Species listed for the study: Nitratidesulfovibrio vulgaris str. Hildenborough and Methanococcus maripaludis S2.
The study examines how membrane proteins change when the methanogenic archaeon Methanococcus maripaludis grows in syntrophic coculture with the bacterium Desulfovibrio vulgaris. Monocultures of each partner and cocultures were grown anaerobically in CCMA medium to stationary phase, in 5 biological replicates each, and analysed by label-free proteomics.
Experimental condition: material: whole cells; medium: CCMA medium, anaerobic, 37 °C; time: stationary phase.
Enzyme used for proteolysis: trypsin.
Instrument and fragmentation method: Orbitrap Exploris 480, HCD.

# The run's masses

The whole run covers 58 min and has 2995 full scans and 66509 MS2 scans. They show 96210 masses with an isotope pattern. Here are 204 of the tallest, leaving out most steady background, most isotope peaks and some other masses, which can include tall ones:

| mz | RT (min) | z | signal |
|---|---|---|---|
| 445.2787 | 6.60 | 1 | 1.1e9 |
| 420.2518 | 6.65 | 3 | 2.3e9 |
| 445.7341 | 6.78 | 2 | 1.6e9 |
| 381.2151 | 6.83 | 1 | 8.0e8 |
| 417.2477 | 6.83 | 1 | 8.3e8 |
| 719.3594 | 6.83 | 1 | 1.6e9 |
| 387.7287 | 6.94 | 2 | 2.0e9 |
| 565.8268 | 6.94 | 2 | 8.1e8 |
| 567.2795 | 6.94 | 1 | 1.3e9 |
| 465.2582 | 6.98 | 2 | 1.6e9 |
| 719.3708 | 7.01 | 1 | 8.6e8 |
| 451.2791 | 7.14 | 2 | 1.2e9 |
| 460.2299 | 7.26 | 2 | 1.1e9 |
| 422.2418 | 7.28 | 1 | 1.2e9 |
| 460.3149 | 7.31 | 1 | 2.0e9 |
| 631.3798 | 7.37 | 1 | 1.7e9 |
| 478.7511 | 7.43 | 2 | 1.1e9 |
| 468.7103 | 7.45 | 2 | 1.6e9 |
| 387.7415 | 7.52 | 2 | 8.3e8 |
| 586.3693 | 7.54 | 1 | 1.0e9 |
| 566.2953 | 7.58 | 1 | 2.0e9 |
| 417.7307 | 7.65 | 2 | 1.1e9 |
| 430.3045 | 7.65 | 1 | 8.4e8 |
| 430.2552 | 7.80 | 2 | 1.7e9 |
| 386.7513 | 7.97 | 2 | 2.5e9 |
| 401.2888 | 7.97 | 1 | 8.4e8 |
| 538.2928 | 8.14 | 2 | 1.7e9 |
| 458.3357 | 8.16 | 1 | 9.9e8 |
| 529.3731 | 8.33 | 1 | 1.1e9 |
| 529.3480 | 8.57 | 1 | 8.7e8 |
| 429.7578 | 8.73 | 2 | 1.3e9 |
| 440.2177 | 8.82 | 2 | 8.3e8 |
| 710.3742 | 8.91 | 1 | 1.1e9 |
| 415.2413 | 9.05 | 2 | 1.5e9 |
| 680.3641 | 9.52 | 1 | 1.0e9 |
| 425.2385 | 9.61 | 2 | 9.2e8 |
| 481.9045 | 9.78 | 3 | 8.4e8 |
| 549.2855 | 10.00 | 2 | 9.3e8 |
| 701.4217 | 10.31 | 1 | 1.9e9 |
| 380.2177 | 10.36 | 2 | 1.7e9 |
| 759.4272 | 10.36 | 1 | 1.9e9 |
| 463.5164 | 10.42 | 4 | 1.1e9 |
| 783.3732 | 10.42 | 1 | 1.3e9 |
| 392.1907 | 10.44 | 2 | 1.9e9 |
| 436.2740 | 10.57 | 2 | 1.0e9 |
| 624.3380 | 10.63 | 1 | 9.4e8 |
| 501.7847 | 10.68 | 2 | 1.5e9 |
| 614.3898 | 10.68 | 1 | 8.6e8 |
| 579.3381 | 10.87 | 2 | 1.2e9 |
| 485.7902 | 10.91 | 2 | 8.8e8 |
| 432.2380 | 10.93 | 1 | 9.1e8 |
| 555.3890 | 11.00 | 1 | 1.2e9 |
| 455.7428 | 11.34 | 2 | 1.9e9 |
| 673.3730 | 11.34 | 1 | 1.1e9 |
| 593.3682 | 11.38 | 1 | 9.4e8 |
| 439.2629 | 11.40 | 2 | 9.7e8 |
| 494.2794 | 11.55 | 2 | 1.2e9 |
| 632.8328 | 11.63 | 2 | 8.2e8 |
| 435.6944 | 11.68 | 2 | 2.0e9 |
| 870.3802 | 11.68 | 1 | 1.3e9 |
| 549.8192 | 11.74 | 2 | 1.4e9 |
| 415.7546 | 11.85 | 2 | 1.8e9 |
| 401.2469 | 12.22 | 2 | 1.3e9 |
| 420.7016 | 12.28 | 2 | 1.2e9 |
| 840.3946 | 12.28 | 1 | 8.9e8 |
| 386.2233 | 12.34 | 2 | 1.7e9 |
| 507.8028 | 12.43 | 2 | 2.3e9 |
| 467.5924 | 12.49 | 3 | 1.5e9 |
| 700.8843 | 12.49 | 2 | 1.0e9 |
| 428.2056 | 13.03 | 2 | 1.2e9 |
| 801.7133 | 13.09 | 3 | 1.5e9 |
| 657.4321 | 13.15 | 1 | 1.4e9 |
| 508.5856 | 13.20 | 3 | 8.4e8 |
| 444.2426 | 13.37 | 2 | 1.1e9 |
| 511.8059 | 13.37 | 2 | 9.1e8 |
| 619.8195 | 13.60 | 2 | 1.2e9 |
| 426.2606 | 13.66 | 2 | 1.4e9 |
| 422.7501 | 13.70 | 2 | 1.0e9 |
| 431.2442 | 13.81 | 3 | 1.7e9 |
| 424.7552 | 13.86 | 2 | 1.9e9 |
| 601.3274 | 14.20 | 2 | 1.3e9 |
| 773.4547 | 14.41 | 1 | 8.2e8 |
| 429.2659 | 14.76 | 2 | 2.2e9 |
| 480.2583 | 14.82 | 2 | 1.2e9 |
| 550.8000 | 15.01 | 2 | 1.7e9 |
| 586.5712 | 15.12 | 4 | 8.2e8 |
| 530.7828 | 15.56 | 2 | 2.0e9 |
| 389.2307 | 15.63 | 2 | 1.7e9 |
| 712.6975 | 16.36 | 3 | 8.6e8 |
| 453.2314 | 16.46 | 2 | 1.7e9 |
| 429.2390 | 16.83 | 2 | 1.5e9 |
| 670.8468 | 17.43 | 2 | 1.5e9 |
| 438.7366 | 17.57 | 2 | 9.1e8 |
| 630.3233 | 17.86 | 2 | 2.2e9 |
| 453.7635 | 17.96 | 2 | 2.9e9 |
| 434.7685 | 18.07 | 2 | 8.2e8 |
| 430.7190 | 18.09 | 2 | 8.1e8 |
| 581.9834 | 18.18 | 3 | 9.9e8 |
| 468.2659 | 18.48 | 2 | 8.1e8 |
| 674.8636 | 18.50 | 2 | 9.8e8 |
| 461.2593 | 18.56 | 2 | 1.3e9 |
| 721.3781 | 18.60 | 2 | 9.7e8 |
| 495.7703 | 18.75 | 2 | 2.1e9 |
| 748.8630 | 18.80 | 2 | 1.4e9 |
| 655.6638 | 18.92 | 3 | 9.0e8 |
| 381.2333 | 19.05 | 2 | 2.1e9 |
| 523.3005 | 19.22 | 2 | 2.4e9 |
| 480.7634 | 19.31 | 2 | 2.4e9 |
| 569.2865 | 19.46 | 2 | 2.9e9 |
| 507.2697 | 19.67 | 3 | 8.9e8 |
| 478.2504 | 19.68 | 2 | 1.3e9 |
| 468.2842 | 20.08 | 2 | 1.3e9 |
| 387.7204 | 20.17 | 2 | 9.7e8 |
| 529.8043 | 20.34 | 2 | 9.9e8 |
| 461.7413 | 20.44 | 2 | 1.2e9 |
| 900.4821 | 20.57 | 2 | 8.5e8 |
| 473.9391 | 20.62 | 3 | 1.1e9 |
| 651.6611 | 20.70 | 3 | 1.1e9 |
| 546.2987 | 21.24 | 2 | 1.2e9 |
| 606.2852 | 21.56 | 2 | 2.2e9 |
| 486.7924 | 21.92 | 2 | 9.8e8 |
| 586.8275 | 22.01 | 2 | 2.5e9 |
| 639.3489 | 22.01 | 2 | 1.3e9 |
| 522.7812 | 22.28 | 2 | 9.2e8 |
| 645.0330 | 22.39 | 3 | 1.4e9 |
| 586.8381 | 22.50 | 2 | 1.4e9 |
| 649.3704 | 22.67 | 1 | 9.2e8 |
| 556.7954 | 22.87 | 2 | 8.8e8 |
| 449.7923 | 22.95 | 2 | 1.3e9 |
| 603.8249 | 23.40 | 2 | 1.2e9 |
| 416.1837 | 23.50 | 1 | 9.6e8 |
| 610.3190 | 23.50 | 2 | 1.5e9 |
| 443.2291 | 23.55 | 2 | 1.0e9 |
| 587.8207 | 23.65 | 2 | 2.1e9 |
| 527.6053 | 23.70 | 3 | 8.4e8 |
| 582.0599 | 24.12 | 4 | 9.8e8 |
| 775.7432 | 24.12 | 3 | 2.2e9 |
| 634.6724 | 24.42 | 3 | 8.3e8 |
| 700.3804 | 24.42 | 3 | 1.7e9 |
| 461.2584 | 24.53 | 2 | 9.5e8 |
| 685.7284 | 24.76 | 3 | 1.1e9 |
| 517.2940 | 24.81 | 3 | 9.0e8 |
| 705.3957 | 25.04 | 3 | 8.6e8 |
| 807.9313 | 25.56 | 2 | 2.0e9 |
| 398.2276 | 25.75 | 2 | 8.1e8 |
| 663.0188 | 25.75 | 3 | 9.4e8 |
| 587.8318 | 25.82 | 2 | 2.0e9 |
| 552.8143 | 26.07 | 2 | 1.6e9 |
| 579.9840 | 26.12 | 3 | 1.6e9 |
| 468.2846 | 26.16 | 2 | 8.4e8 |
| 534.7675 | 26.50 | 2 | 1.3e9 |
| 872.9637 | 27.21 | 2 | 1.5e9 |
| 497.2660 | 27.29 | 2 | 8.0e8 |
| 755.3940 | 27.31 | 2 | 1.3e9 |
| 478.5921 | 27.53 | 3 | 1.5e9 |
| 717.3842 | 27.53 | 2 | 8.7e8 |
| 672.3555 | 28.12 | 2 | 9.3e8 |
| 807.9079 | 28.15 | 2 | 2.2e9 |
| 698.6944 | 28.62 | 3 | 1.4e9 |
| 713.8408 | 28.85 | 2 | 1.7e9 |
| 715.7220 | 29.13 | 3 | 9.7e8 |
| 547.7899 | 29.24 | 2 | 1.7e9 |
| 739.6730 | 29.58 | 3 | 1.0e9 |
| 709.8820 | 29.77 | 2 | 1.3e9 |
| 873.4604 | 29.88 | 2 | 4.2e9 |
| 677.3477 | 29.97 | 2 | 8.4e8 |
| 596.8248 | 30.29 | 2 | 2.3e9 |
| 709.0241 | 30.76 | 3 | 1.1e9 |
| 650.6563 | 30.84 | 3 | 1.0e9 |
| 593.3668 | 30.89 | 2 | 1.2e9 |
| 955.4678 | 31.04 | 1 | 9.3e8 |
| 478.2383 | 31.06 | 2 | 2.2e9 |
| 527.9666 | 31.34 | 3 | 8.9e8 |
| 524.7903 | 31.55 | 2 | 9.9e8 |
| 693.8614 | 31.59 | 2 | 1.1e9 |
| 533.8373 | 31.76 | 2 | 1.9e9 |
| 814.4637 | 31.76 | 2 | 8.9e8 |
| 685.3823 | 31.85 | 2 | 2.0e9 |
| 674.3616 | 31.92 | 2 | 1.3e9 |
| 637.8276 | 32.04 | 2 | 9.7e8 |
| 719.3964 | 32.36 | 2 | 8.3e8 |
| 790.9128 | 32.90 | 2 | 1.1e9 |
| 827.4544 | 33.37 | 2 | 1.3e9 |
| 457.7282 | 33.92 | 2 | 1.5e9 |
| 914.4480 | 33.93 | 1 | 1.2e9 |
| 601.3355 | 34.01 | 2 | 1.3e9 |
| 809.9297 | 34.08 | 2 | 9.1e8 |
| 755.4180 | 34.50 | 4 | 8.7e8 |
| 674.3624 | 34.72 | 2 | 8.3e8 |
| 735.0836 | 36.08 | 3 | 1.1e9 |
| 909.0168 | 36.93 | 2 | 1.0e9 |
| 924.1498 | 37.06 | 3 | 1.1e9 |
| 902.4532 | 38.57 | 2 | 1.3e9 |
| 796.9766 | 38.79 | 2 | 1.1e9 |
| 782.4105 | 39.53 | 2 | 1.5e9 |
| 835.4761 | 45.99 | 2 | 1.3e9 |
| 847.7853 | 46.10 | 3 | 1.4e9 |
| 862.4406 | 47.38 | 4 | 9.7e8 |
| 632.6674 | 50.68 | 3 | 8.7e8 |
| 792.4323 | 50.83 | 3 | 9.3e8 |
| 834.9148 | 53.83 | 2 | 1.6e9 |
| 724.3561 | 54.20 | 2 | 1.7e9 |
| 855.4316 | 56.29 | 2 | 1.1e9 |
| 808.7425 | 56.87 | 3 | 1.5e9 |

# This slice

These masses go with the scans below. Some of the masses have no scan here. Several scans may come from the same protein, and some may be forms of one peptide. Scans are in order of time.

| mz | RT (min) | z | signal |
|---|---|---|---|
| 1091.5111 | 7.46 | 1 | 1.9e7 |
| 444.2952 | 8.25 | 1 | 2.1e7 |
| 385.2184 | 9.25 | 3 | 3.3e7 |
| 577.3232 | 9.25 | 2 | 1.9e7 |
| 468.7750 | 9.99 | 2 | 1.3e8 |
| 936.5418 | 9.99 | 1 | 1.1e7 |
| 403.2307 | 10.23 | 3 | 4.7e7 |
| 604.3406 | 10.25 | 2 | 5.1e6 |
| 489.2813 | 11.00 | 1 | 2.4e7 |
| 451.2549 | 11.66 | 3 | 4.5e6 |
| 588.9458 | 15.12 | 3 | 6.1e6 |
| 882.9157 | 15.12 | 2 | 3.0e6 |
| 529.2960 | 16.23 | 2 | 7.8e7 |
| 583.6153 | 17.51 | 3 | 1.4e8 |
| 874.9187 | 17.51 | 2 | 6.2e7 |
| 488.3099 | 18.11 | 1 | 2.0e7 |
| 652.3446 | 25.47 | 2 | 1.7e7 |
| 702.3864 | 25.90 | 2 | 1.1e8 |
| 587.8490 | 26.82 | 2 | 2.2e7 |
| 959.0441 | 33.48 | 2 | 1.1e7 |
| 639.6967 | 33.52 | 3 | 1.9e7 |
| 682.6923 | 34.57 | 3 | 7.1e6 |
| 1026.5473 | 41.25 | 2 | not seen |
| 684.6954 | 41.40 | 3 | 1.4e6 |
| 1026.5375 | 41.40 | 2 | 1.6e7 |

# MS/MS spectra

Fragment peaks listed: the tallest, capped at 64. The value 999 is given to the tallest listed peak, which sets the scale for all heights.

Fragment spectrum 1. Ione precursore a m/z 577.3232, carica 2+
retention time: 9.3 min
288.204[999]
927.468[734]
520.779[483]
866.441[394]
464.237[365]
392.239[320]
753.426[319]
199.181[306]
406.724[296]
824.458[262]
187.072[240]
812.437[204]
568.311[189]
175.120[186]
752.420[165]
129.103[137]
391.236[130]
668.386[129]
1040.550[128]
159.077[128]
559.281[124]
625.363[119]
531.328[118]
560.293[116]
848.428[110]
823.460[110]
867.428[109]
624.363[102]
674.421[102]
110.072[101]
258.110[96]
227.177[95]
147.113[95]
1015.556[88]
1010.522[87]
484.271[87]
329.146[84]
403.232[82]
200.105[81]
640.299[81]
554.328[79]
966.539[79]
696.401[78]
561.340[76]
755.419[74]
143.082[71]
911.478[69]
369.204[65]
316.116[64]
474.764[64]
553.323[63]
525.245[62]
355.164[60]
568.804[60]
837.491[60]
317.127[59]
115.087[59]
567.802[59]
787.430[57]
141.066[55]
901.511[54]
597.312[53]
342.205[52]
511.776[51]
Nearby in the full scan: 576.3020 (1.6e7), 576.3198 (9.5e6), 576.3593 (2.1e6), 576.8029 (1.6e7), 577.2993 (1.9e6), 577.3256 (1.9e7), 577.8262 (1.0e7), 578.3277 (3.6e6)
Matched peaks: 175.120: y1 +R | 288.204: y2 +L | 403.232: y3 +D | 531.328: y4 +K | 668.386: y5 +H | 755.419: y6 +S | 812.437: y7 +G | 406.724: y7++ | 927.468: y8 +D | 464.237: y8++ | 1040.550: y9 +L | 520.779: y9++ | 227.177: b2 +IL | 342.205: b3 +D | 866.441: b8 | 369.204: y6-H2O++ | 511.776: y9-H2O++ | 848.428: b8-H2O | 199.181: a2 | 568.311: parent-H2O++ | 568.804: parent-NH3++ | 110.072: imm(H)
Peptide: ILDGSHKDLR
Confidence in the match: 99%
Competing matches: none found
From: Glyceraldehyde-3-phosphate dehydrogenase (gap-2, Q72A53, Nitratidesulfovibrio vulgaris)
Further peaks fit a co-eluting peptide: AAGEAGAAAIGHR (2+, m/z 576.30): 143.082: b2 | 200.105: b3 | 329.146: b4 | 553.323: y5 | 624.363: y6 | 752.420: y8 | 823.460: y9

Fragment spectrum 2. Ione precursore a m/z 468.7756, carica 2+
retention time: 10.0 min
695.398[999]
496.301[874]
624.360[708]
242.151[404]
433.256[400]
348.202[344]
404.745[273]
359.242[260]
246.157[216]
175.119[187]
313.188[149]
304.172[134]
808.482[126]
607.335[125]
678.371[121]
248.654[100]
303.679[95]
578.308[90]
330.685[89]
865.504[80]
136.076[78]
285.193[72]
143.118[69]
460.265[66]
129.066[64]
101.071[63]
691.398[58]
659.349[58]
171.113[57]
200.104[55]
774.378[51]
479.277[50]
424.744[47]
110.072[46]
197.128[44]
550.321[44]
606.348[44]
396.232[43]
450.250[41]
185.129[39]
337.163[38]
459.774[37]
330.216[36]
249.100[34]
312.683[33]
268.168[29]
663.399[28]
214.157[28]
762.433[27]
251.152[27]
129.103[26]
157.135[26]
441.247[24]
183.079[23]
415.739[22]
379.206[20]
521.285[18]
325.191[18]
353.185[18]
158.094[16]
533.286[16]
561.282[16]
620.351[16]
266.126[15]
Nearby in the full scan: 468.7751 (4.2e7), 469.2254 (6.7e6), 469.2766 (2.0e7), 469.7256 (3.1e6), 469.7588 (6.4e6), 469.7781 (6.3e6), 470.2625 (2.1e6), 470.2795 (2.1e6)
Matched peaks: 175.119: y1 +R | 246.157: y2 +A | 359.242: y3 +I | 496.301: y4 +H | 248.654: y4++ | 624.360: y5 +Q | 312.683: y5++ | 695.398: y6 +A | 348.202: y6++ | 808.482: y7 +L | 404.745: y7++ | 865.504: y8 +G | 433.256: y8++ | 129.066: b2 +AG | 242.151: b3 +L | 313.188: b4 +A | 441.247: b5 +Q | 578.308: b6 +H | 691.398: b7 +I | 762.433: b8 +A | 158.094: y1-NH3 | 479.277: y4-NH3 | 607.335: y5-NH3 | 304.172: y5-NH3++ | 678.371: y6-NH3 | 396.232: y7-NH3++ | 424.744: y8-NH3++ | 561.282: b6-NH3 | 101.071: a2 | 214.157: a3 | 285.193: a4 | 663.399: a7 | 460.265: parent-NH3++ | 143.118: internal-GL-CO | 157.135: internal-LA-CO | 171.113: internal-GL | 185.129: internal-LA | 200.104: internal-AQ | 251.152: internal-HI | 266.126: internal-QH | 337.163: internal-AQH | 450.250: internal-LAQH | 110.072: imm(H)
Peptide: AGLAQHIAR
Confidence in the match: 99%
Competing matches: none found
From: Glyceraldehyde-3-phosphate dehydrogenase (gap-2, Q72A53, Nitratidesulfovibrio vulgaris)

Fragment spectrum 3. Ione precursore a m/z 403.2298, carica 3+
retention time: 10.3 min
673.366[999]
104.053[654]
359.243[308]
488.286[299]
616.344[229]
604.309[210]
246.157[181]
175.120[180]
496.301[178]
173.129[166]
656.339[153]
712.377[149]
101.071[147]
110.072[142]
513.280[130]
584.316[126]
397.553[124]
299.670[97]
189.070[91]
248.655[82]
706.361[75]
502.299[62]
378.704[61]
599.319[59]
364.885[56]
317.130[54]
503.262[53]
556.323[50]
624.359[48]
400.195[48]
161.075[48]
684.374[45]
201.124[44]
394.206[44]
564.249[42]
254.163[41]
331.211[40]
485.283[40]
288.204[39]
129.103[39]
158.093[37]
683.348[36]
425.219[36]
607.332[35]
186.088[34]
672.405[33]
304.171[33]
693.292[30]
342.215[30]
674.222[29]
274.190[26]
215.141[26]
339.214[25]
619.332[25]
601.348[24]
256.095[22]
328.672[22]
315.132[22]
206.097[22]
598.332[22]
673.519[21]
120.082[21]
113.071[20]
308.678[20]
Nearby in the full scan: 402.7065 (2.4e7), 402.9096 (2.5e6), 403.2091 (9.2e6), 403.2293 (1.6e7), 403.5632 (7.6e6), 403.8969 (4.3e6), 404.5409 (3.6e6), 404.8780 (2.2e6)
Against scan 2, this peptide measures about 271.13 Da heavier. Shared peaks include that scan's y1, y2, y3, y4, y4++ and y5. Shifted by that mass: scan 2's b2 to 400.195 (b4 here), b3 to 513.280 (b5 here), b4 to 584.316 (b6 here), b5 to 712.377 (b7 here).
Matched peaks: 175.120: y1 +R | 246.157: y2 +A | 359.243: y3 +I | 496.301: y4 +H | 248.655: y4++ | 624.359: y5 +Q | 364.885: y10+++ | 400.195: b4 | 513.280: b5 +L | 584.316: b6 +A | 712.377: b7 +Q | 425.219: b8++ +H | 158.093: y1-NH3 | 342.215: y3-NH3 | 607.332: y5-NH3 | 304.171: y5-NH3++ | 485.283: a5 | 556.323: a6 | 397.553: parent-NH3+++ | 101.071: imm(Q) | 110.072: imm(H)
Peptide: DRAGLAQHIAR
Confidence in the match: 99%
Competing matches: none found
From: Glyceraldehyde-3-phosphate dehydrogenase (gap-2, Q72A53, Nitratidesulfovibrio vulgaris)
Further peaks fit a co-eluting peptide: MGQELAR (2+, m/z 402.71): 189.070: b2 | 317.130: b3 | 488.286: y4 | 616.344: y5 | 673.366: y6

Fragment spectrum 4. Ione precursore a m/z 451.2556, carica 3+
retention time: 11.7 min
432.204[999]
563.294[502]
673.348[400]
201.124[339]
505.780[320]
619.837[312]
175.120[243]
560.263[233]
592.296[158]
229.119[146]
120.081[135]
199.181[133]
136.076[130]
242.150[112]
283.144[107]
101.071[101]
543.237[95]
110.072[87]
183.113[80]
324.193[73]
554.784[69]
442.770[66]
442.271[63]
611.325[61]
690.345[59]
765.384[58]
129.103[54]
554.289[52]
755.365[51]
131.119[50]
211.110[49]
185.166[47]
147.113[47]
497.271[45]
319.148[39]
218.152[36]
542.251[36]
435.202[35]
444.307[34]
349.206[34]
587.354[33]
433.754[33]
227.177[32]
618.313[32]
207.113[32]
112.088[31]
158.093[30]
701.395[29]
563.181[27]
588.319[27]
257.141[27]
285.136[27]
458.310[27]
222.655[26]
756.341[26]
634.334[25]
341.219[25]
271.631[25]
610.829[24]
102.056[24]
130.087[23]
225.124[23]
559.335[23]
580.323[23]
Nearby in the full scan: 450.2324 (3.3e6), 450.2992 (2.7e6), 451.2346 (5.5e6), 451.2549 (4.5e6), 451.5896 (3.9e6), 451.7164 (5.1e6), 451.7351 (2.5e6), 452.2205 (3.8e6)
Against scan 1, the neutral mass is about 198.11 Da heavier. Shared peaks include scan 1's b2 and y1. Moved by the same mass, divided by the ion's charge: scan 1's y7++ to 505.780 (y8++ here), y8++ to 563.294 (y9++ here), y9++ to 619.837 (y10++ here).
Matched peaks: 175.120: y1 +R | 444.307: y3 +LR | 222.655: y3++ | 559.335: y4 +D | 433.754: y6++ +HK[+42.0106] | 505.780: y8++ +GS | 563.294: y9++ +D | 619.837: y10++ +L | 227.177: b2 +IL | 158.093: y1-NH3 | 497.271: y8-NH3++ | 554.289: y9-H2O++ | 554.784: y9-NH3++ | 610.829: y10-H2O++ | 611.325: y10-NH3++ | 324.193: b3-H2O | 580.323: b10-H2O++ | 199.181: a2 | 110.072: imm(H) | 112.088: imm(R-NH3)
Peptide: ILDGSHK[+42.0106]DLRR
Confidence in the match: 98%
Competing matches: none found
From: Glyceraldehyde-3-phosphate dehydrogenase (gap-2, Q72A53, Nitratidesulfovibrio vulgaris)

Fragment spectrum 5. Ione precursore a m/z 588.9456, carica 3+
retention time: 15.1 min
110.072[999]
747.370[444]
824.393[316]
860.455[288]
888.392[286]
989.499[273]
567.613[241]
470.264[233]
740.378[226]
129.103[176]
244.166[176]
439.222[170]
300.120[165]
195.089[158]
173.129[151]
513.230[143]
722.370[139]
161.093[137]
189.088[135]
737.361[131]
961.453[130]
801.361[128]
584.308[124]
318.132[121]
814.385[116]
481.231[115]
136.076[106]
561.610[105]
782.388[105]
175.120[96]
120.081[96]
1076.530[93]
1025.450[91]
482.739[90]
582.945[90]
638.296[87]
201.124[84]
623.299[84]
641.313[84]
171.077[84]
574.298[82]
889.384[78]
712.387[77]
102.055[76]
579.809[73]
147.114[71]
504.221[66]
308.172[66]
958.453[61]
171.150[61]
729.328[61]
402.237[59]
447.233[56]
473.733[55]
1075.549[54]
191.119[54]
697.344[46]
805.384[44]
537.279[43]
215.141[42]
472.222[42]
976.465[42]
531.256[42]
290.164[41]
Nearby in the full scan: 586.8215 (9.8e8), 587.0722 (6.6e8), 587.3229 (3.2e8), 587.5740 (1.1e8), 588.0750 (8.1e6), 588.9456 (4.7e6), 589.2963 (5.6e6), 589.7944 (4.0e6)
Matched peaks: 175.120: y1 +R | 638.296: y5 | 801.361: y6 +Y | 888.392: y7 +S | 1025.450: y8 +H | 513.230: y8++ | 729.328: y12++ | 814.385: y14++ +GI | 195.089: b2 +HG | 308.172: b3 +I | 641.313: b6 +MTT | 740.378: b7 +V | 439.222: b8++ +H | 482.739: b9++ +S | 574.298: y5-CH4SO | 737.361: y6-CH4SO | 824.393: y7-CH4SO | 961.453: y8-CH4SO | 481.231: y8-CH4SO++ | 504.221: y8-H2O++ | 782.388: y14-CH4SO++ | 805.384: y14-H2O++ | 290.164: b3-H2O | 623.299: b6-H2O | 722.370: b7-H2O | 473.733: b9-H2O++ | 712.387: a7 | 567.613: parent-CH4SO+++ | 582.945: parent-H2O+++ | 173.129: internal-TV-CO | 201.124: internal-TV | 110.072: imm(H) | 136.076: imm(Y)
Peptide: HGIMTTVHSYTM[+15.9949]SQR
Confidence in the match: 99%
Competing matches: none found
From: Glyceraldehyde-3-phosphate dehydrogenase (gap-2, Q72A53, Nitratidesulfovibrio vulgaris)
Further peaks fit a co-eluting peptide: TSEIYNPEPK (2+, m/z 589.29): 147.114: y1 | 189.088: b2 | 244.166: y2 | 318.132: b3 | 470.264: y4 | 584.308: y5 | 747.370: y6 | 860.455: y7 | 989.499: y8 | 1076.530: y9

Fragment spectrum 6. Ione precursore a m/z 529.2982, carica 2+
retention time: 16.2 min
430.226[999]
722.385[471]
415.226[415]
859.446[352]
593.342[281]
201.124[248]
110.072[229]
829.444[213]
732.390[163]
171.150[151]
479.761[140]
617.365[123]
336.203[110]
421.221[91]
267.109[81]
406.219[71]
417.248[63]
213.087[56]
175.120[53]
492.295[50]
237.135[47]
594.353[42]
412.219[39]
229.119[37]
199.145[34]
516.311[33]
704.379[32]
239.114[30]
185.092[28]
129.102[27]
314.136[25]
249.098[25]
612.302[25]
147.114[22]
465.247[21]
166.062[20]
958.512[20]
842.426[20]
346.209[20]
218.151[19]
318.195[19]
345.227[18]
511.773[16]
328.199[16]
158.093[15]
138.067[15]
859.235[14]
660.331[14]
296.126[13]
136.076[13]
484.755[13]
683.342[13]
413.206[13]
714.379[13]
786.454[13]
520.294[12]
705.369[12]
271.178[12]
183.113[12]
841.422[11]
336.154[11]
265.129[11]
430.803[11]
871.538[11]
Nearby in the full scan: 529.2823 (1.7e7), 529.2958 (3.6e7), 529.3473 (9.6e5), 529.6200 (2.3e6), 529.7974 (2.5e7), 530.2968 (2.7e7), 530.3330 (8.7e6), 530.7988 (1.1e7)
Matched peaks: 175.120: y1 +R | 345.227: y3 +GI | 492.295: y4 +F | 593.342: y5 +T | 722.385: y6 +E | 859.446: y7 +H | 430.226: y7++ | 958.512: y8 +V | 479.761: y8++ | 199.145: b2 +VV | 336.203: b3 +H | 465.247: b4 +E | 158.093: y1-NH3 | 271.178: y2-NH3 | 328.199: y3-NH3 | 704.379: y6-H2O | 842.426: y7-NH3 | 421.221: y7-H2O++ | 318.195: b3-H2O | 171.150: a2 | 520.294: parent-H2O++ | 237.135: internal-VH | 239.114: internal-HE-CO | 249.098: internal-HE-H2O | 267.109: internal-HE | 110.072: imm(H)
Peptide: VVHETFGIR
Confidence in the match: 99%
Competing matches: none found
From: Glyceraldehyde-3-phosphate dehydrogenase (gap-2, Q72A53, Nitratidesulfovibrio vulgaris)
Further peaks fit a co-eluting peptide: DIPDTVAQAK (2+, m/z 529.28): 147.114: y1 | 218.151: y2 | 229.119: b2 | 346.209: y3 | 417.248: y4 | 617.365: y6 | 732.390: y7 | 829.444: y8

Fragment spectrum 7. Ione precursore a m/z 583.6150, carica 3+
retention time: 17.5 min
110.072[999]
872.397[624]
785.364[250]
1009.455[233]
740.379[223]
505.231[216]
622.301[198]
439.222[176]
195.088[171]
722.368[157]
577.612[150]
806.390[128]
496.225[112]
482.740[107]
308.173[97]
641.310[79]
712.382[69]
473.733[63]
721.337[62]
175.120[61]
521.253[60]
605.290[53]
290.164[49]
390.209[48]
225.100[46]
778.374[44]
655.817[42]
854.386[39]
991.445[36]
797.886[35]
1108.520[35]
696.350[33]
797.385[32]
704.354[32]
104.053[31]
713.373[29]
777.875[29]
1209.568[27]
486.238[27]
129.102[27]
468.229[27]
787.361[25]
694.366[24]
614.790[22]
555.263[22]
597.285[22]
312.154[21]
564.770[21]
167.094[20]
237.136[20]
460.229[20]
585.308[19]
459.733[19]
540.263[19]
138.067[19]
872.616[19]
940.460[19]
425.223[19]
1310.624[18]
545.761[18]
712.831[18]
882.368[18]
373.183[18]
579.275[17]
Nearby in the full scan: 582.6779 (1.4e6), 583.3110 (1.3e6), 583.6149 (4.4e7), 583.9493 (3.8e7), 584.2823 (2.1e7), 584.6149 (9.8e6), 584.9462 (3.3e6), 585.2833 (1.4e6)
Relative to scan 5, the neutral mass is about 15.99 Da lighter. The peaks in common include scan 5's b2, b3, b6, b7, b8++, b9++ and y1. Shifted by that mass, divided by the ion's charge: that scan's y5 to 622.301, y6 to 785.364, y7 to 872.397, y8 to 1009.455, y8++ to 505.231.
Matched peaks: 175.120: y1 +R | 390.209: y3 +SQ | 521.253: y4 +M | 622.301: y5 +T | 785.364: y6 +Y | 872.397: y7 +S | 1009.455: y8 +H | 505.231: y8++ | 1108.520: y9 +V | 1209.568: y10 +T | 605.290: y10++ | 1310.624: y11 +T | 655.817: y11++ | 721.337: y12++ +M | 777.875: y13++ +I | 806.390: y14++ +G | 195.088: b2 +HG | 308.173: b3 +I | 540.263: b5 +MT | 641.310: b6 +T | 740.379: b7 +V | 439.222: b8++ +H | 482.740: b9++ +S | 614.790: b11++ +YT | 373.183: y3-NH3 | 854.386: y7-H2O | 991.445: y8-H2O | 496.225: y8-H2O++ | 545.761: y9-H2O++ | 797.385: y14-H2O++ | 290.164: b3-H2O | 312.154: b6-H2O++ | 722.368: b7-H2O | 473.733: b9-H2O++ | 555.263: b10-H2O++ | 167.094: a2 | 712.382: a7 | 577.612: parent-H2O+++ | 225.100: internal-HS | 237.136: internal-VH | 104.053: imm(M) | 110.072: imm(H) | 778.374: y13++ iso1 | 797.886: y14-H2O++ iso1
Peptide: HGIMTTVHSYTMSQR
Confidence in the match: 99%
Competing matches: none found
From: Glyceraldehyde-3-phosphate dehydrogenase (gap-2, Q72A53, Nitratidesulfovibrio vulgaris)

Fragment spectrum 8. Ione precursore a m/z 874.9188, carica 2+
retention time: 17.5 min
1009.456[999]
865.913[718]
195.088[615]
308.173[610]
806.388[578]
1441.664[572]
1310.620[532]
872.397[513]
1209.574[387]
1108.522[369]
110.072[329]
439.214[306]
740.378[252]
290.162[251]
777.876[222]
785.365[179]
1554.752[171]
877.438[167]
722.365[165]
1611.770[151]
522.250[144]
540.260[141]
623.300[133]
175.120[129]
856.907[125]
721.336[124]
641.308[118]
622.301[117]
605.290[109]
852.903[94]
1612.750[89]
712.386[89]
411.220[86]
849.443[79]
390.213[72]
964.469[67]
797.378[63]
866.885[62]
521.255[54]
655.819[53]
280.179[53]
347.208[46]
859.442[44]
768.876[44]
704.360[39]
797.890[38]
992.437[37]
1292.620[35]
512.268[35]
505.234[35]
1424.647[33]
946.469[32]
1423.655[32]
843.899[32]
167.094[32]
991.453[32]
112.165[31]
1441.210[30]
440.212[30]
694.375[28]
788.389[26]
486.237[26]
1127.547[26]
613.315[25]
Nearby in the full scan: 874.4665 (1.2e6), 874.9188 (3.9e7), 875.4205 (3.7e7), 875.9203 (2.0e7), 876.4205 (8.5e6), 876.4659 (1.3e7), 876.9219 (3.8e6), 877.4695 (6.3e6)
The same neutral mass as scan 7, in a different charge state and at about the same time. Recurring here: scan 7's y9, y10, y10++, y11, y11++, y12++, y13++ and y14++.
Matched peaks: 175.120: y1 +R | 390.213: y3 +SQ | 521.255: y4 +M | 622.301: y5 +T | 785.365: y6 +Y | 872.397: y7 +S | 1009.456: y8 +H | 505.234: y8++ | 1108.522: y9 +V | 1209.574: y10 +T | 605.290: y10++ | 1310.620: y11 +T | 655.819: y11++ | 1441.664: y12 +M | 721.336: y12++ | 1554.752: y13 +I | 777.876: y13++ | 1611.770: y14 +G | 806.388: y14++ | 195.088: b2 +HG | 308.173: b3 +I | 439.214: b4 +M | 540.260: b5 +T | 641.308: b6 +T | 740.378: b7 +V | 877.438: b8 +H | 964.469: b9 +S | 991.453: y8-H2O | 992.437: y8-NH3 | 1292.620: y11-H2O | 1423.655: y12-H2O | 1424.647: y12-NH3 | 768.876: y13-H2O++ | 797.378: y14-H2O++ | 290.162: b3-H2O | 522.250: b5-H2O | 623.300: b6-H2O | 722.365: b7-H2O | 946.469: b9-H2O | 167.094: a2 | 280.179: a3 | 411.220: a4 | 512.268: a5 | 613.315: a6 | 712.386: a7 | 849.443: a8 | 865.913: parent-H2O++ | 110.072: imm(H)
Peptide: HGIMTTVHSYTMSQR
Confidence in the match: 99%
Competing matches: none found
From: Glyceraldehyde-3-phosphate dehydrogenase (gap-2, Q72A53, Nitratidesulfovibrio vulgaris)

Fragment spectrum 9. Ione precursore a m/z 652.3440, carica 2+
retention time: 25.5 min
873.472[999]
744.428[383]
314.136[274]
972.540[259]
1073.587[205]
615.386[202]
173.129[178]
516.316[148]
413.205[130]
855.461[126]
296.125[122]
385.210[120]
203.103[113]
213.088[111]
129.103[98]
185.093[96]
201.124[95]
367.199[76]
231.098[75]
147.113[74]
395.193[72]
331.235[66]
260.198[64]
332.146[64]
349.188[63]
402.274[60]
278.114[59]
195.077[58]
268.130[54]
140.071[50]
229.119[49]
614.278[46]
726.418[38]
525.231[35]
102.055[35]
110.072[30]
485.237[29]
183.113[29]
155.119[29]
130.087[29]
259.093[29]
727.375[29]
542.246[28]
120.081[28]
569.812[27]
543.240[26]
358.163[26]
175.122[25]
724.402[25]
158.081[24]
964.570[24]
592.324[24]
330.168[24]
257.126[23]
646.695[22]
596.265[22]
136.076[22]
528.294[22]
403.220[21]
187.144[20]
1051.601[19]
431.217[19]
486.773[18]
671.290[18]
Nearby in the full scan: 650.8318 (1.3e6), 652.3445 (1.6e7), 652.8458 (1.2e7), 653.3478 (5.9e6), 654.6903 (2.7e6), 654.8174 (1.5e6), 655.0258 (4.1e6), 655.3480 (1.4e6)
Matched peaks: 147.113: y1 +K | 260.198: y2 +L | 331.235: y3 +A | 402.274: y4 +A | 516.316: y5 +N | 615.386: y6 +V | 744.428: y7 +E | 873.472: y8 +E | 972.540: y9 +V | 486.773: y9++ | 1073.587: y10 +T | 231.098: b2 +ET | 332.146: b3 +T | 431.217: b4 +V | 129.103: y1-H2O | 130.087: y1-NH3 | 726.418: y7-H2O | 855.461: y8-H2O | 528.294: y10-H2O++ | 213.088: b2-H2O | 314.136: b3-H2O | 413.205: b4-H2O | 542.246: b5-H2O | 671.290: b6-H2O | 102.055: a1 | 203.103: a2 | 403.220: a4 | 173.129: internal-TV-CO | 183.113: internal-TV-H2O | 201.124: internal-TV | 229.119: internal-VE | 257.126: internal-NAA | 259.093: internal-EE | 330.168: internal-TVE | 358.163: internal-VEE
Peptide: ETTVEEVNAALK
Confidence in the match: 99%
Competing matches: none found
From: Glyceraldehyde-3-phosphate dehydrogenase (gap-2, Q72A53, Nitratidesulfovibrio vulgaris)

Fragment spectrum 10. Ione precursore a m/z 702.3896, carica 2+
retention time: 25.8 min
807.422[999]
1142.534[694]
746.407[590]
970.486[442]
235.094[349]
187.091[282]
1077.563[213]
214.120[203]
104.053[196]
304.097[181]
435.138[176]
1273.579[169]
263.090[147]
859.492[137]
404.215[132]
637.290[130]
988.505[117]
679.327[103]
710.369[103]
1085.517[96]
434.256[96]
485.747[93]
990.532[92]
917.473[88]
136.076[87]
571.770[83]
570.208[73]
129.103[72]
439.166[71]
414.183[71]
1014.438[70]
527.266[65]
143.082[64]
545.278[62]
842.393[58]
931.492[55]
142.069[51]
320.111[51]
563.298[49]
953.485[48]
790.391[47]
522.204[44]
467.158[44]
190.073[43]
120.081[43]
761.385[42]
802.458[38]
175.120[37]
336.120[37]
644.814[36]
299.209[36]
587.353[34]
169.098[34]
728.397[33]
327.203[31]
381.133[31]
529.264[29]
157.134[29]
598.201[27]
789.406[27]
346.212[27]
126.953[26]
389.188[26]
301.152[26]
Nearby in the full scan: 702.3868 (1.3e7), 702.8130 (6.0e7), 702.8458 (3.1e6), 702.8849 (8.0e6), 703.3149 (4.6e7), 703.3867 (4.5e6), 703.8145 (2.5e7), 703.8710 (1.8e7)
Matched peaks: 346.212: y4 | 746.407: y8 | 859.492: y9 +I | 990.532: y10 +M | 1077.563: y11 +S | 143.082: b2 +AA | 214.120: b3 +A | 327.203: b4 +L | 545.278: b6 +SM | 129.103: y1-H2O | 728.397: y8-H2O | 527.266: b6-H2O | 299.209: a4 | 301.152: internal-TGAA | 529.264: internal-PTTTGA | 104.053: imm(M)
Peptide: AAALSMIPTTTGAAK
Confidence in the match: 99%
Competing matches: none found
From: Glyceraldehyde-3-phosphate dehydrogenase (gap-2, Q72A53, Nitratidesulfovibrio vulgaris)
Further peaks fit a co-eluting peptide: MMGDYPFEMRK (2+, m/z 702.81): 263.090: b2 | 320.111: b3 | 434.256: y3 | 435.138: b4 | 563.298: y4 | 598.201: b5 | 710.369: y5 | 807.422: y6 | 970.486: y7 | 1085.517: y8 | 1142.534: y9 | 1273.579: y10

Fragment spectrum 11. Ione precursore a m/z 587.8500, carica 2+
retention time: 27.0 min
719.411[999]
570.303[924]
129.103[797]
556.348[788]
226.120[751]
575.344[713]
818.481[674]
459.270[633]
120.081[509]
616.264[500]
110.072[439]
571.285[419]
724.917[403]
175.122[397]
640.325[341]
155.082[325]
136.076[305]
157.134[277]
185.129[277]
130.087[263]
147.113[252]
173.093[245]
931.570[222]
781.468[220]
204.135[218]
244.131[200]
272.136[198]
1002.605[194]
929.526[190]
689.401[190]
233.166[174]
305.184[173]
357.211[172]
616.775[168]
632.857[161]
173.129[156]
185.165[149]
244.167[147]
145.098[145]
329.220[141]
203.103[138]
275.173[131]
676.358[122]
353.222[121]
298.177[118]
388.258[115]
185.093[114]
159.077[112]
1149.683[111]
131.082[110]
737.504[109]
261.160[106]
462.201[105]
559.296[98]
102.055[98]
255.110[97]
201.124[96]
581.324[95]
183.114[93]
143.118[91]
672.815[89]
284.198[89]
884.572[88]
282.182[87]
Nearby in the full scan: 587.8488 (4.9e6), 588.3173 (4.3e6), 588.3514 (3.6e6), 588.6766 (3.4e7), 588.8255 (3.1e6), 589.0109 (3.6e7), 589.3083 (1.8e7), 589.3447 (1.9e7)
Matched peaks: 147.113: y1 +K | 204.135: y2 +G | 275.173: y3 +A | 388.258: y4 +L | 556.348: y6 +PA | 719.411: y7 +Y | 818.481: y8 +V | 931.570: y9 +L | 1002.605: y10 +A | 173.093: b2 +AT | 244.131: b3 +A | 357.211: b4 +L | 129.103: y1-H2O | 130.087: y1-NH3 | 155.082: b2-H2O | 226.120: b3-H2O | 145.098: a2 | 329.220: a4 | 282.182: internal-PAL | 284.198: internal-ALV | 353.222: internal-PALA | 136.076: imm(Y)
Peptide: ATALVYPALAGK
Confidence in the match: 99%
Competing matches: none found
From: Glyceraldehyde-3-phosphate dehydrogenase (gap-2, Q72A53, Nitratidesulfovibrio vulgaris)

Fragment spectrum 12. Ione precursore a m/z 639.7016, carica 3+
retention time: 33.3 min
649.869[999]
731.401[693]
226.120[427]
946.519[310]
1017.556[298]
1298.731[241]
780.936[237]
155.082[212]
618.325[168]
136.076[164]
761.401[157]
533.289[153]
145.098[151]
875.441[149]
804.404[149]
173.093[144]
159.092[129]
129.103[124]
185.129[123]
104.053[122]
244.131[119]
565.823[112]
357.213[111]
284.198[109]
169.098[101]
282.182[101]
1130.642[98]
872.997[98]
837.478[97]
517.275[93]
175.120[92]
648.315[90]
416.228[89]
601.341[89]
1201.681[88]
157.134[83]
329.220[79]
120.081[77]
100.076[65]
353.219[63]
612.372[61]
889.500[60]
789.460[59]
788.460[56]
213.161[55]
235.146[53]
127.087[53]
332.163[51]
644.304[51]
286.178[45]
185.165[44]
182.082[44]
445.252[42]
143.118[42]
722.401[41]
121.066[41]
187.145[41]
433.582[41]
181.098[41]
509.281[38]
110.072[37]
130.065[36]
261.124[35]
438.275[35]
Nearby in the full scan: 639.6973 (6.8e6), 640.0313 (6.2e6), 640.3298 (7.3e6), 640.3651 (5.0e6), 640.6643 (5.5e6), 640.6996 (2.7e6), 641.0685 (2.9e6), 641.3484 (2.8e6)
Relative to scan 11, the neutral mass is about 742.40 Da heavier. Recurring here: that scan's b2, b3 and b4. Shifted by that mass: that scan's y1 to 889.500 (y8 here), y2 to 946.519 (y9 here), y3 to 1017.556 (y10 here), y4 to 1130.642 (y11 here), y6 to 1298.731 (y13 here).
Matched peaks: 175.120: y1 +R | 533.289: y5 | 648.315: y6 +D | 761.401: y7 +L | 889.500: y8 +K | 445.252: y8++ | 946.519: y9 +G | 1017.556: y10 +A | 509.281: y10++ | 1130.642: y11 +L | 565.823: y11++ | 1201.681: y12 +A | 601.341: y12++ | 1298.731: y13 +P | 649.869: y13++ | 731.401: y14++ +Y | 780.936: y15++ +V | 837.478: y16++ +L | 872.997: y17++ +A | 173.093: b2 +AT | 244.131: b3 +A | 357.213: b4 +L | 722.401: y14-H2O++ | 155.082: b2-H2O | 226.120: b3-H2O | 438.275: b5-H2O | 145.098: a2 | 329.220: a4 | 157.134: internal-AL-CO | 169.098: internal-PA | 185.129: internal-AL | 185.165: internal-LV-CO | 213.161: internal-LV | 261.124: internal-YP | 282.182: internal-PAL | 284.198: internal-ALV | 286.178: internal-TAL | 332.163: internal-YPA | 353.219: internal-PALA | 104.053: imm(M) | 136.076: imm(Y)
Peptide: ATALVYPALAGKLDGMAVR
Confidence in the match: 90%
Competing matches: none found
From: Glyceraldehyde-3-phosphate dehydrogenase (gap-2, Q72A53, Nitratidesulfovibrio vulgaris)
Further peaks fit a co-eluting peptide: SSQNNLLSTVAWTTPSGR (3+, m/z 640.33): 416.228: y4 | 517.275: y5 | 618.325: y6 | 644.304: b6 | 804.404: y7 | 875.441: y8

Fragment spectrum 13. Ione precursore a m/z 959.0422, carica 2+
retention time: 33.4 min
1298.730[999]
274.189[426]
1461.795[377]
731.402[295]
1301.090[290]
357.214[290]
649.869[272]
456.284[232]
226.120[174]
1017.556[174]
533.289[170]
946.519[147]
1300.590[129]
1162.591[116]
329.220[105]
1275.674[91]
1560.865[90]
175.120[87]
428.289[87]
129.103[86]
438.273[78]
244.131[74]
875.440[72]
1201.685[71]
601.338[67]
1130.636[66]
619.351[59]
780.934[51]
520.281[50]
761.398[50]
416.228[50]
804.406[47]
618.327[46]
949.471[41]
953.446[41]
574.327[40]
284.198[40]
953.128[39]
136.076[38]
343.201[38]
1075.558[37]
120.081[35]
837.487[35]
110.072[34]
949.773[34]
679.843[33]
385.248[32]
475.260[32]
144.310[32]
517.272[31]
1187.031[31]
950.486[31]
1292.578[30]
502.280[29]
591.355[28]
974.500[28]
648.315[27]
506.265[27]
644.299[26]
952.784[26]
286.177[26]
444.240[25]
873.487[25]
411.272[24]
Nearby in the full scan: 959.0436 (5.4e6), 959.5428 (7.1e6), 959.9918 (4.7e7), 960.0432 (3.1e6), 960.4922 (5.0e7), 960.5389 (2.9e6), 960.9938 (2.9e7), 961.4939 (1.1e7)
The same neutral mass as scan 12, in a different charge state and at about the same time. Shared peaks include scan 12's y10, y11, y12, y12++, y13, y13++, y14++ and y15++.
Matched peaks: 175.120: y1 +R | 274.189: y2 +V | 533.289: y5 +GMA | 648.315: y6 +D | 761.398: y7 +L | 946.519: y9 +GK | 1017.556: y10 +A | 1130.636: y11 +L | 1201.685: y12 +A | 601.338: y12++ | 1298.730: y13 +P | 649.869: y13++ | 1461.795: y14 +Y | 731.402: y14++ | 1560.865: y15 +V | 780.934: y15++ | 244.131: b3 +ATA | 357.214: b4 +L | 456.284: b5 +V | 619.351: b6 +Y | 226.120: b3-H2O | 438.273: b5-H2O | 329.220: a4 | 428.289: a5 | 591.355: a6 | 284.198: internal-ALV | 286.177: internal-TAL | 385.248: internal-TALV | 136.076: imm(Y)
Peptide: ATALVYPALAGKLDGMAVR
Confidence in the match: 99%
Competing matches: none found
From: Glyceraldehyde-3-phosphate dehydrogenase (gap-2, Q72A53, Nitratidesulfovibrio vulgaris)
Further peaks fit a co-eluting peptide: SSQNNLLSTVAWTTPSGR (2+, m/z 959.99): 416.228: y4 | 517.272: y5 | 618.327: y6 | 644.299: b6 | 804.406: y7 | 875.440: y8 | 1075.558: y10 | 1162.591: y11 | 1275.674: y12

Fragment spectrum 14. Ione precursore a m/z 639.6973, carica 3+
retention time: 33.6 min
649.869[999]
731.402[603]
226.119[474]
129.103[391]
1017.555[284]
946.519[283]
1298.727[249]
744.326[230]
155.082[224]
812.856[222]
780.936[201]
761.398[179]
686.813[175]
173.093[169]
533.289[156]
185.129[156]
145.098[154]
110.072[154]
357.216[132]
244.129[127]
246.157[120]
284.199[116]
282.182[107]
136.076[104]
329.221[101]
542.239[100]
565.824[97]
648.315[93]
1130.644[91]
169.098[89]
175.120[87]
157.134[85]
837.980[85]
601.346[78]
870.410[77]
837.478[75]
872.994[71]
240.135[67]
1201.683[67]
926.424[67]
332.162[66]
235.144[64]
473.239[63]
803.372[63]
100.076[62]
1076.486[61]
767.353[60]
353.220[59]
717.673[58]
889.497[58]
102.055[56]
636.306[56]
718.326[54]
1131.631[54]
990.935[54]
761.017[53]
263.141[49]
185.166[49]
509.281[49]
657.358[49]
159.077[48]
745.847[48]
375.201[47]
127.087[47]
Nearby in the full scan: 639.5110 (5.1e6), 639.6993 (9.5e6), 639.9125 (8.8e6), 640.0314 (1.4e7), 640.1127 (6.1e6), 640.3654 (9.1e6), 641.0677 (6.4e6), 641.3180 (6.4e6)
Same neutral mass as scan 13, in a different charge state and at about the same time. Recurring here: scan 13's y10, y11, y12, y12++, y13, y13++, y14++ and y15++.
Matched peaks: 175.120: y1 +R | 533.289: y5 | 648.315: y6 +D | 761.398: y7 +L | 889.497: y8 +K | 946.519: y9 +G | 1017.555: y10 +A | 509.281: y10++ | 1130.644: y11 +L | 565.824: y11++ | 1201.683: y12 +A | 601.346: y12++ | 1298.727: y13 +P | 649.869: y13++ | 731.402: y14++ +Y | 780.936: y15++ +V | 837.478: y16++ +L | 872.994: y17++ +A | 173.093: b2 +AT | 244.129: b3 +A | 357.216: b4 +L | 155.082: b2-H2O | 226.119: b3-H2O | 145.098: a2 | 329.221: a4 | 157.134: internal-AL-CO | 169.098: internal-PA | 185.129: internal-AL | 235.144: internal-VY-CO | 263.141: internal-VY | 282.182: internal-PAL | 284.199: internal-ALV | 332.162: internal-YPA | 353.220: internal-PALA | 136.076: imm(Y) | 837.980: y16++ iso1
Peptide: ATALVYPALAGKLDGMAVR
Confidence in the match: 99%
Competing matches: none found
From: Glyceraldehyde-3-phosphate dehydrogenase (gap-2, Q72A53, Nitratidesulfovibrio vulgaris)

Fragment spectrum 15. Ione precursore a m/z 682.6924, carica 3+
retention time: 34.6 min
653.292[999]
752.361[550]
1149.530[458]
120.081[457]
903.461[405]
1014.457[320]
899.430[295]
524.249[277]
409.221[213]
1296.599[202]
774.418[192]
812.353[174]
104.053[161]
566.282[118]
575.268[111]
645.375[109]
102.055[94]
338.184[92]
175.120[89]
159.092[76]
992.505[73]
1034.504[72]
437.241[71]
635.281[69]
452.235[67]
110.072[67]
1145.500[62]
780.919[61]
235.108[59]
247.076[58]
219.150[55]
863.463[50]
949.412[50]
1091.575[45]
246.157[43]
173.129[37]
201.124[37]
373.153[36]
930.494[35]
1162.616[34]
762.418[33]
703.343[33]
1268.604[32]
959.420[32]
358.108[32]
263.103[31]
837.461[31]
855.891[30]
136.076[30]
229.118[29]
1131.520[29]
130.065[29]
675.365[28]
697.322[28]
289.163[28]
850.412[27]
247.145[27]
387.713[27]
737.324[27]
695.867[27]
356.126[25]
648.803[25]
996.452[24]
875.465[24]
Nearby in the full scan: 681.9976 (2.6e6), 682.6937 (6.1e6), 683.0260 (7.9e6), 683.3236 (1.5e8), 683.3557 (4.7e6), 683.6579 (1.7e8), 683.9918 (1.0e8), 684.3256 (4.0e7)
Matched peaks: 175.120: y1 +R | 762.418: y7 | 863.463: y8 +T | 992.505: y9 +E | 1091.575: y10 +V | 1162.616: y11 +A | 695.867: y13++ +DL | 780.919: y15++ +GI | 837.461: y16++ +L | 930.494: y18++ +GE | 373.153: b3 +WGE | 102.055: imm(E) | 159.092: imm(W)
Peptide: WGELGIDLAVETSGTVKDR
Confidence in the match: 90%
Competing matches: none found
From: Glyceraldehyde-3-phosphate dehydrogenase (gap-2, Q72A53, Nitratidesulfovibrio vulgaris)
Further peaks fit a co-eluting peptide: TVHPPLEEMDFVEDYAR (3+, m/z 683.32): 201.124: b2 | 246.157: y2 | 338.184: b3 | 409.221: y3 | 524.249: y4 | 645.375: b6 | 653.292: y5 | 752.361: y6 | 774.418: b7 | 899.430: y7 | 903.461: b8 | 1014.457: y8 | 1034.504: b9 | 1145.500: y9 | 1149.530: b10 | 1296.599: b11

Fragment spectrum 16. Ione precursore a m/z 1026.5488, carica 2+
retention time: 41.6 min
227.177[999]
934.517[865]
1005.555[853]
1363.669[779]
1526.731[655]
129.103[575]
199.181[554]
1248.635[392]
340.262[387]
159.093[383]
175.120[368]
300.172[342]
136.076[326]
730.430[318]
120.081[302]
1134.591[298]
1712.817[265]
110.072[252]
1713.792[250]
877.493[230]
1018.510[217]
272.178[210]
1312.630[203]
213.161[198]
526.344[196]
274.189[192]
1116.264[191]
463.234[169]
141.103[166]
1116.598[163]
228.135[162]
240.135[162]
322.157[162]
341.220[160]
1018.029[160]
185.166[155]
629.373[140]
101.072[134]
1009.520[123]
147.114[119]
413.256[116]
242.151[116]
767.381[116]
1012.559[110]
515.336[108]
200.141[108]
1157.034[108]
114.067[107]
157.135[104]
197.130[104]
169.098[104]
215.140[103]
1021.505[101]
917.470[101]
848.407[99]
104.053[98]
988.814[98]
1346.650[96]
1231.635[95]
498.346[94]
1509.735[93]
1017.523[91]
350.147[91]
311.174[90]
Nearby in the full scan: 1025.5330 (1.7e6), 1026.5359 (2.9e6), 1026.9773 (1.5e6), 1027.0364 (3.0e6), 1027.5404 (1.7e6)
Matched peaks: 175.120: y1 +R | 274.189: y2 +V | 515.336: y4 +QL | 629.373: y5 +N | 730.430: y6 +T | 877.493: y7 +F | 934.517: y8 +G | 1005.555: y9 +A | 1134.591: y10 +E | 1248.635: y11 +N | 1363.669: y12 +D | 1526.731: y13 +Y | 1712.817: y14 +W | 227.177: b2 +LI | 340.262: b3 +I | 526.344: b4 +W | 1116.598: y10-H2O | 1346.650: y12-NH3 | 199.181: a2 | 498.346: a4 | 1017.523: parent-H2O++ | 1018.029: parent-NH3++ | 185.166: internal-LV-CO | 213.161: internal-LV | 242.151: internal-QL | 272.178: internal-IW-CO | 300.172: internal-IW | 341.220: internal-QLV | 413.256: internal-IIW | 463.234: internal-IWY | 101.072: imm(Q) | 120.081: imm(F) | 136.076: imm(Y) | 159.093: imm(W)
Peptide: LIIWYDNEAGFTNQLVR
Confidence in the match: 90%
Competing matches: none found
From: Glyceraldehyde-3-phosphate dehydrogenase (gap-2, Q72A53, Nitratidesulfovibrio vulgaris)

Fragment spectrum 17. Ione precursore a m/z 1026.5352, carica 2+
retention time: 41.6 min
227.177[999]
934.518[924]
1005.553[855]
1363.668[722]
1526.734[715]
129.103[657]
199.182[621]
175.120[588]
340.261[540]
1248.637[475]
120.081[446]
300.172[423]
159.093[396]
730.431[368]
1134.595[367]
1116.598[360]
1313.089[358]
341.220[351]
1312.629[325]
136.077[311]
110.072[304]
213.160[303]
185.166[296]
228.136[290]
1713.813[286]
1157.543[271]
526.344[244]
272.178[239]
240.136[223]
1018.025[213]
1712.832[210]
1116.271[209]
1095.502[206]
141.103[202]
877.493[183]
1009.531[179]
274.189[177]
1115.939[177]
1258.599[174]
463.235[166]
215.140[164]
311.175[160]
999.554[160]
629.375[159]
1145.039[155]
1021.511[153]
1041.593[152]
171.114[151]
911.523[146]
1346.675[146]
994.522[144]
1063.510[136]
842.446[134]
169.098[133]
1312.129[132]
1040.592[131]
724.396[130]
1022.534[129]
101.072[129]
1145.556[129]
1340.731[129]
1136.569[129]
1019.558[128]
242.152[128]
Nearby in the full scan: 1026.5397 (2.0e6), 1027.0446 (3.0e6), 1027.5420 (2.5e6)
Same precursor as scan 16 and at about the same time. The peaks in common include that scan's y6, y7, y8, y9, y10, y11, y12 and y13.
Matched peaks: 175.120: y1 +R | 274.189: y2 +V | 629.375: y5 +NQL | 730.431: y6 +T | 877.493: y7 +F | 934.518: y8 +G | 1005.553: y9 +A | 1134.595: y10 +E | 1248.637: y11 +N | 1363.668: y12 +D | 1526.734: y13 +Y | 227.177: b2 +LI | 340.261: b3 +I | 526.344: b4 +W | 199.182: a2 | 1018.025: parent-NH3++ | 185.166: internal-LV-CO | 213.160: internal-LV | 242.152: internal-QL | 272.178: internal-IW-CO | 300.172: internal-IW | 341.220: internal-QLV | 463.235: internal-IWY | 101.072: imm(Q) | 120.081: imm(F) | 136.077: imm(Y) | 159.093: imm(W)
Peptide: LIIWYDNEAGFTNQLVR
Confidence in the match: 99%
Competing matches: none found
From: Glyceraldehyde-3-phosphate dehydrogenase (gap-2, Q72A53, Nitratidesulfovibrio vulgaris)

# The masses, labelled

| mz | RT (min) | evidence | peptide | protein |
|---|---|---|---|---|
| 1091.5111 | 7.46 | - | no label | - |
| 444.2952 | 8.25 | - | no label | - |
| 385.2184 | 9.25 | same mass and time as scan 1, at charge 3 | ILDGSHKDLR | gap-2 |
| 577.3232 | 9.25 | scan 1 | ILDGSHKDLR | gap-2 |
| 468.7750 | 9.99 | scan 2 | AGLAQHIAR | gap-2 |
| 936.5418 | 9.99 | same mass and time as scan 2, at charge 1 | AGLAQHIAR | gap-2 |
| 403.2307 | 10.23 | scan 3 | DRAGLAQHIAR | gap-2 |
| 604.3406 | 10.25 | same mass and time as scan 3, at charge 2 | DRAGLAQHIAR | gap-2 |
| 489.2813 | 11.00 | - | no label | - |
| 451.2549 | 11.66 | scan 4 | ILDGSHK[+42.0106]DLRR | gap-2 |
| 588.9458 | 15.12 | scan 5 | HGIMTTVHSYTM[+15.9949]SQR | gap-2 |
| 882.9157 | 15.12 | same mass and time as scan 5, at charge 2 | HGIMTTVHSYTM[+15.9949]SQR | gap-2 |
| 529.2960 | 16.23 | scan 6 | VVHETFGIR | gap-2 |
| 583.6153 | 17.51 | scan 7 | HGIMTTVHSYTMSQR | gap-2 |
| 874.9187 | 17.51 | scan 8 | HGIMTTVHSYTMSQR | gap-2 |
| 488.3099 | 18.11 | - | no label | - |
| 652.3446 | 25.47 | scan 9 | ETTVEEVNAALK | gap-2 |
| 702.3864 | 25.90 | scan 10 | AAALSMIPTTTGAAK | gap-2 |
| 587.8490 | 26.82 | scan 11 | ATALVYPALAGK | gap-2 |
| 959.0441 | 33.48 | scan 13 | ATALVYPALAGKLDGMAVR | gap-2 |
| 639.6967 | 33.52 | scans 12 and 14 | ATALVYPALAGKLDGMAVR | gap-2 |
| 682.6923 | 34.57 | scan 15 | WGELGIDLAVETSGTVKDR | gap-2 |
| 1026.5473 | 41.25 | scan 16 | LIIWYDNEAGFTNQLVR | gap-2 |
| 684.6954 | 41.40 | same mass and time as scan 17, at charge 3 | LIIWYDNEAGFTNQLVR | gap-2 |
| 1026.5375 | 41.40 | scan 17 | LIIWYDNEAGFTNQLVR | gap-2 |

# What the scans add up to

- Scans 1, 2, 3, 4, 5, 6, 7, 8, 9, 10, 11, 12, 13, 14, 15, 16 and 17: 12 peptides of Glyceraldehyde-3-phosphate dehydrogenase (gap-2, Q72A53, Nitratidesulfovibrio vulgaris). These scans cover residues 84-111, 162-196, 199-232, 250-261 and 308-324 of its 333 residues.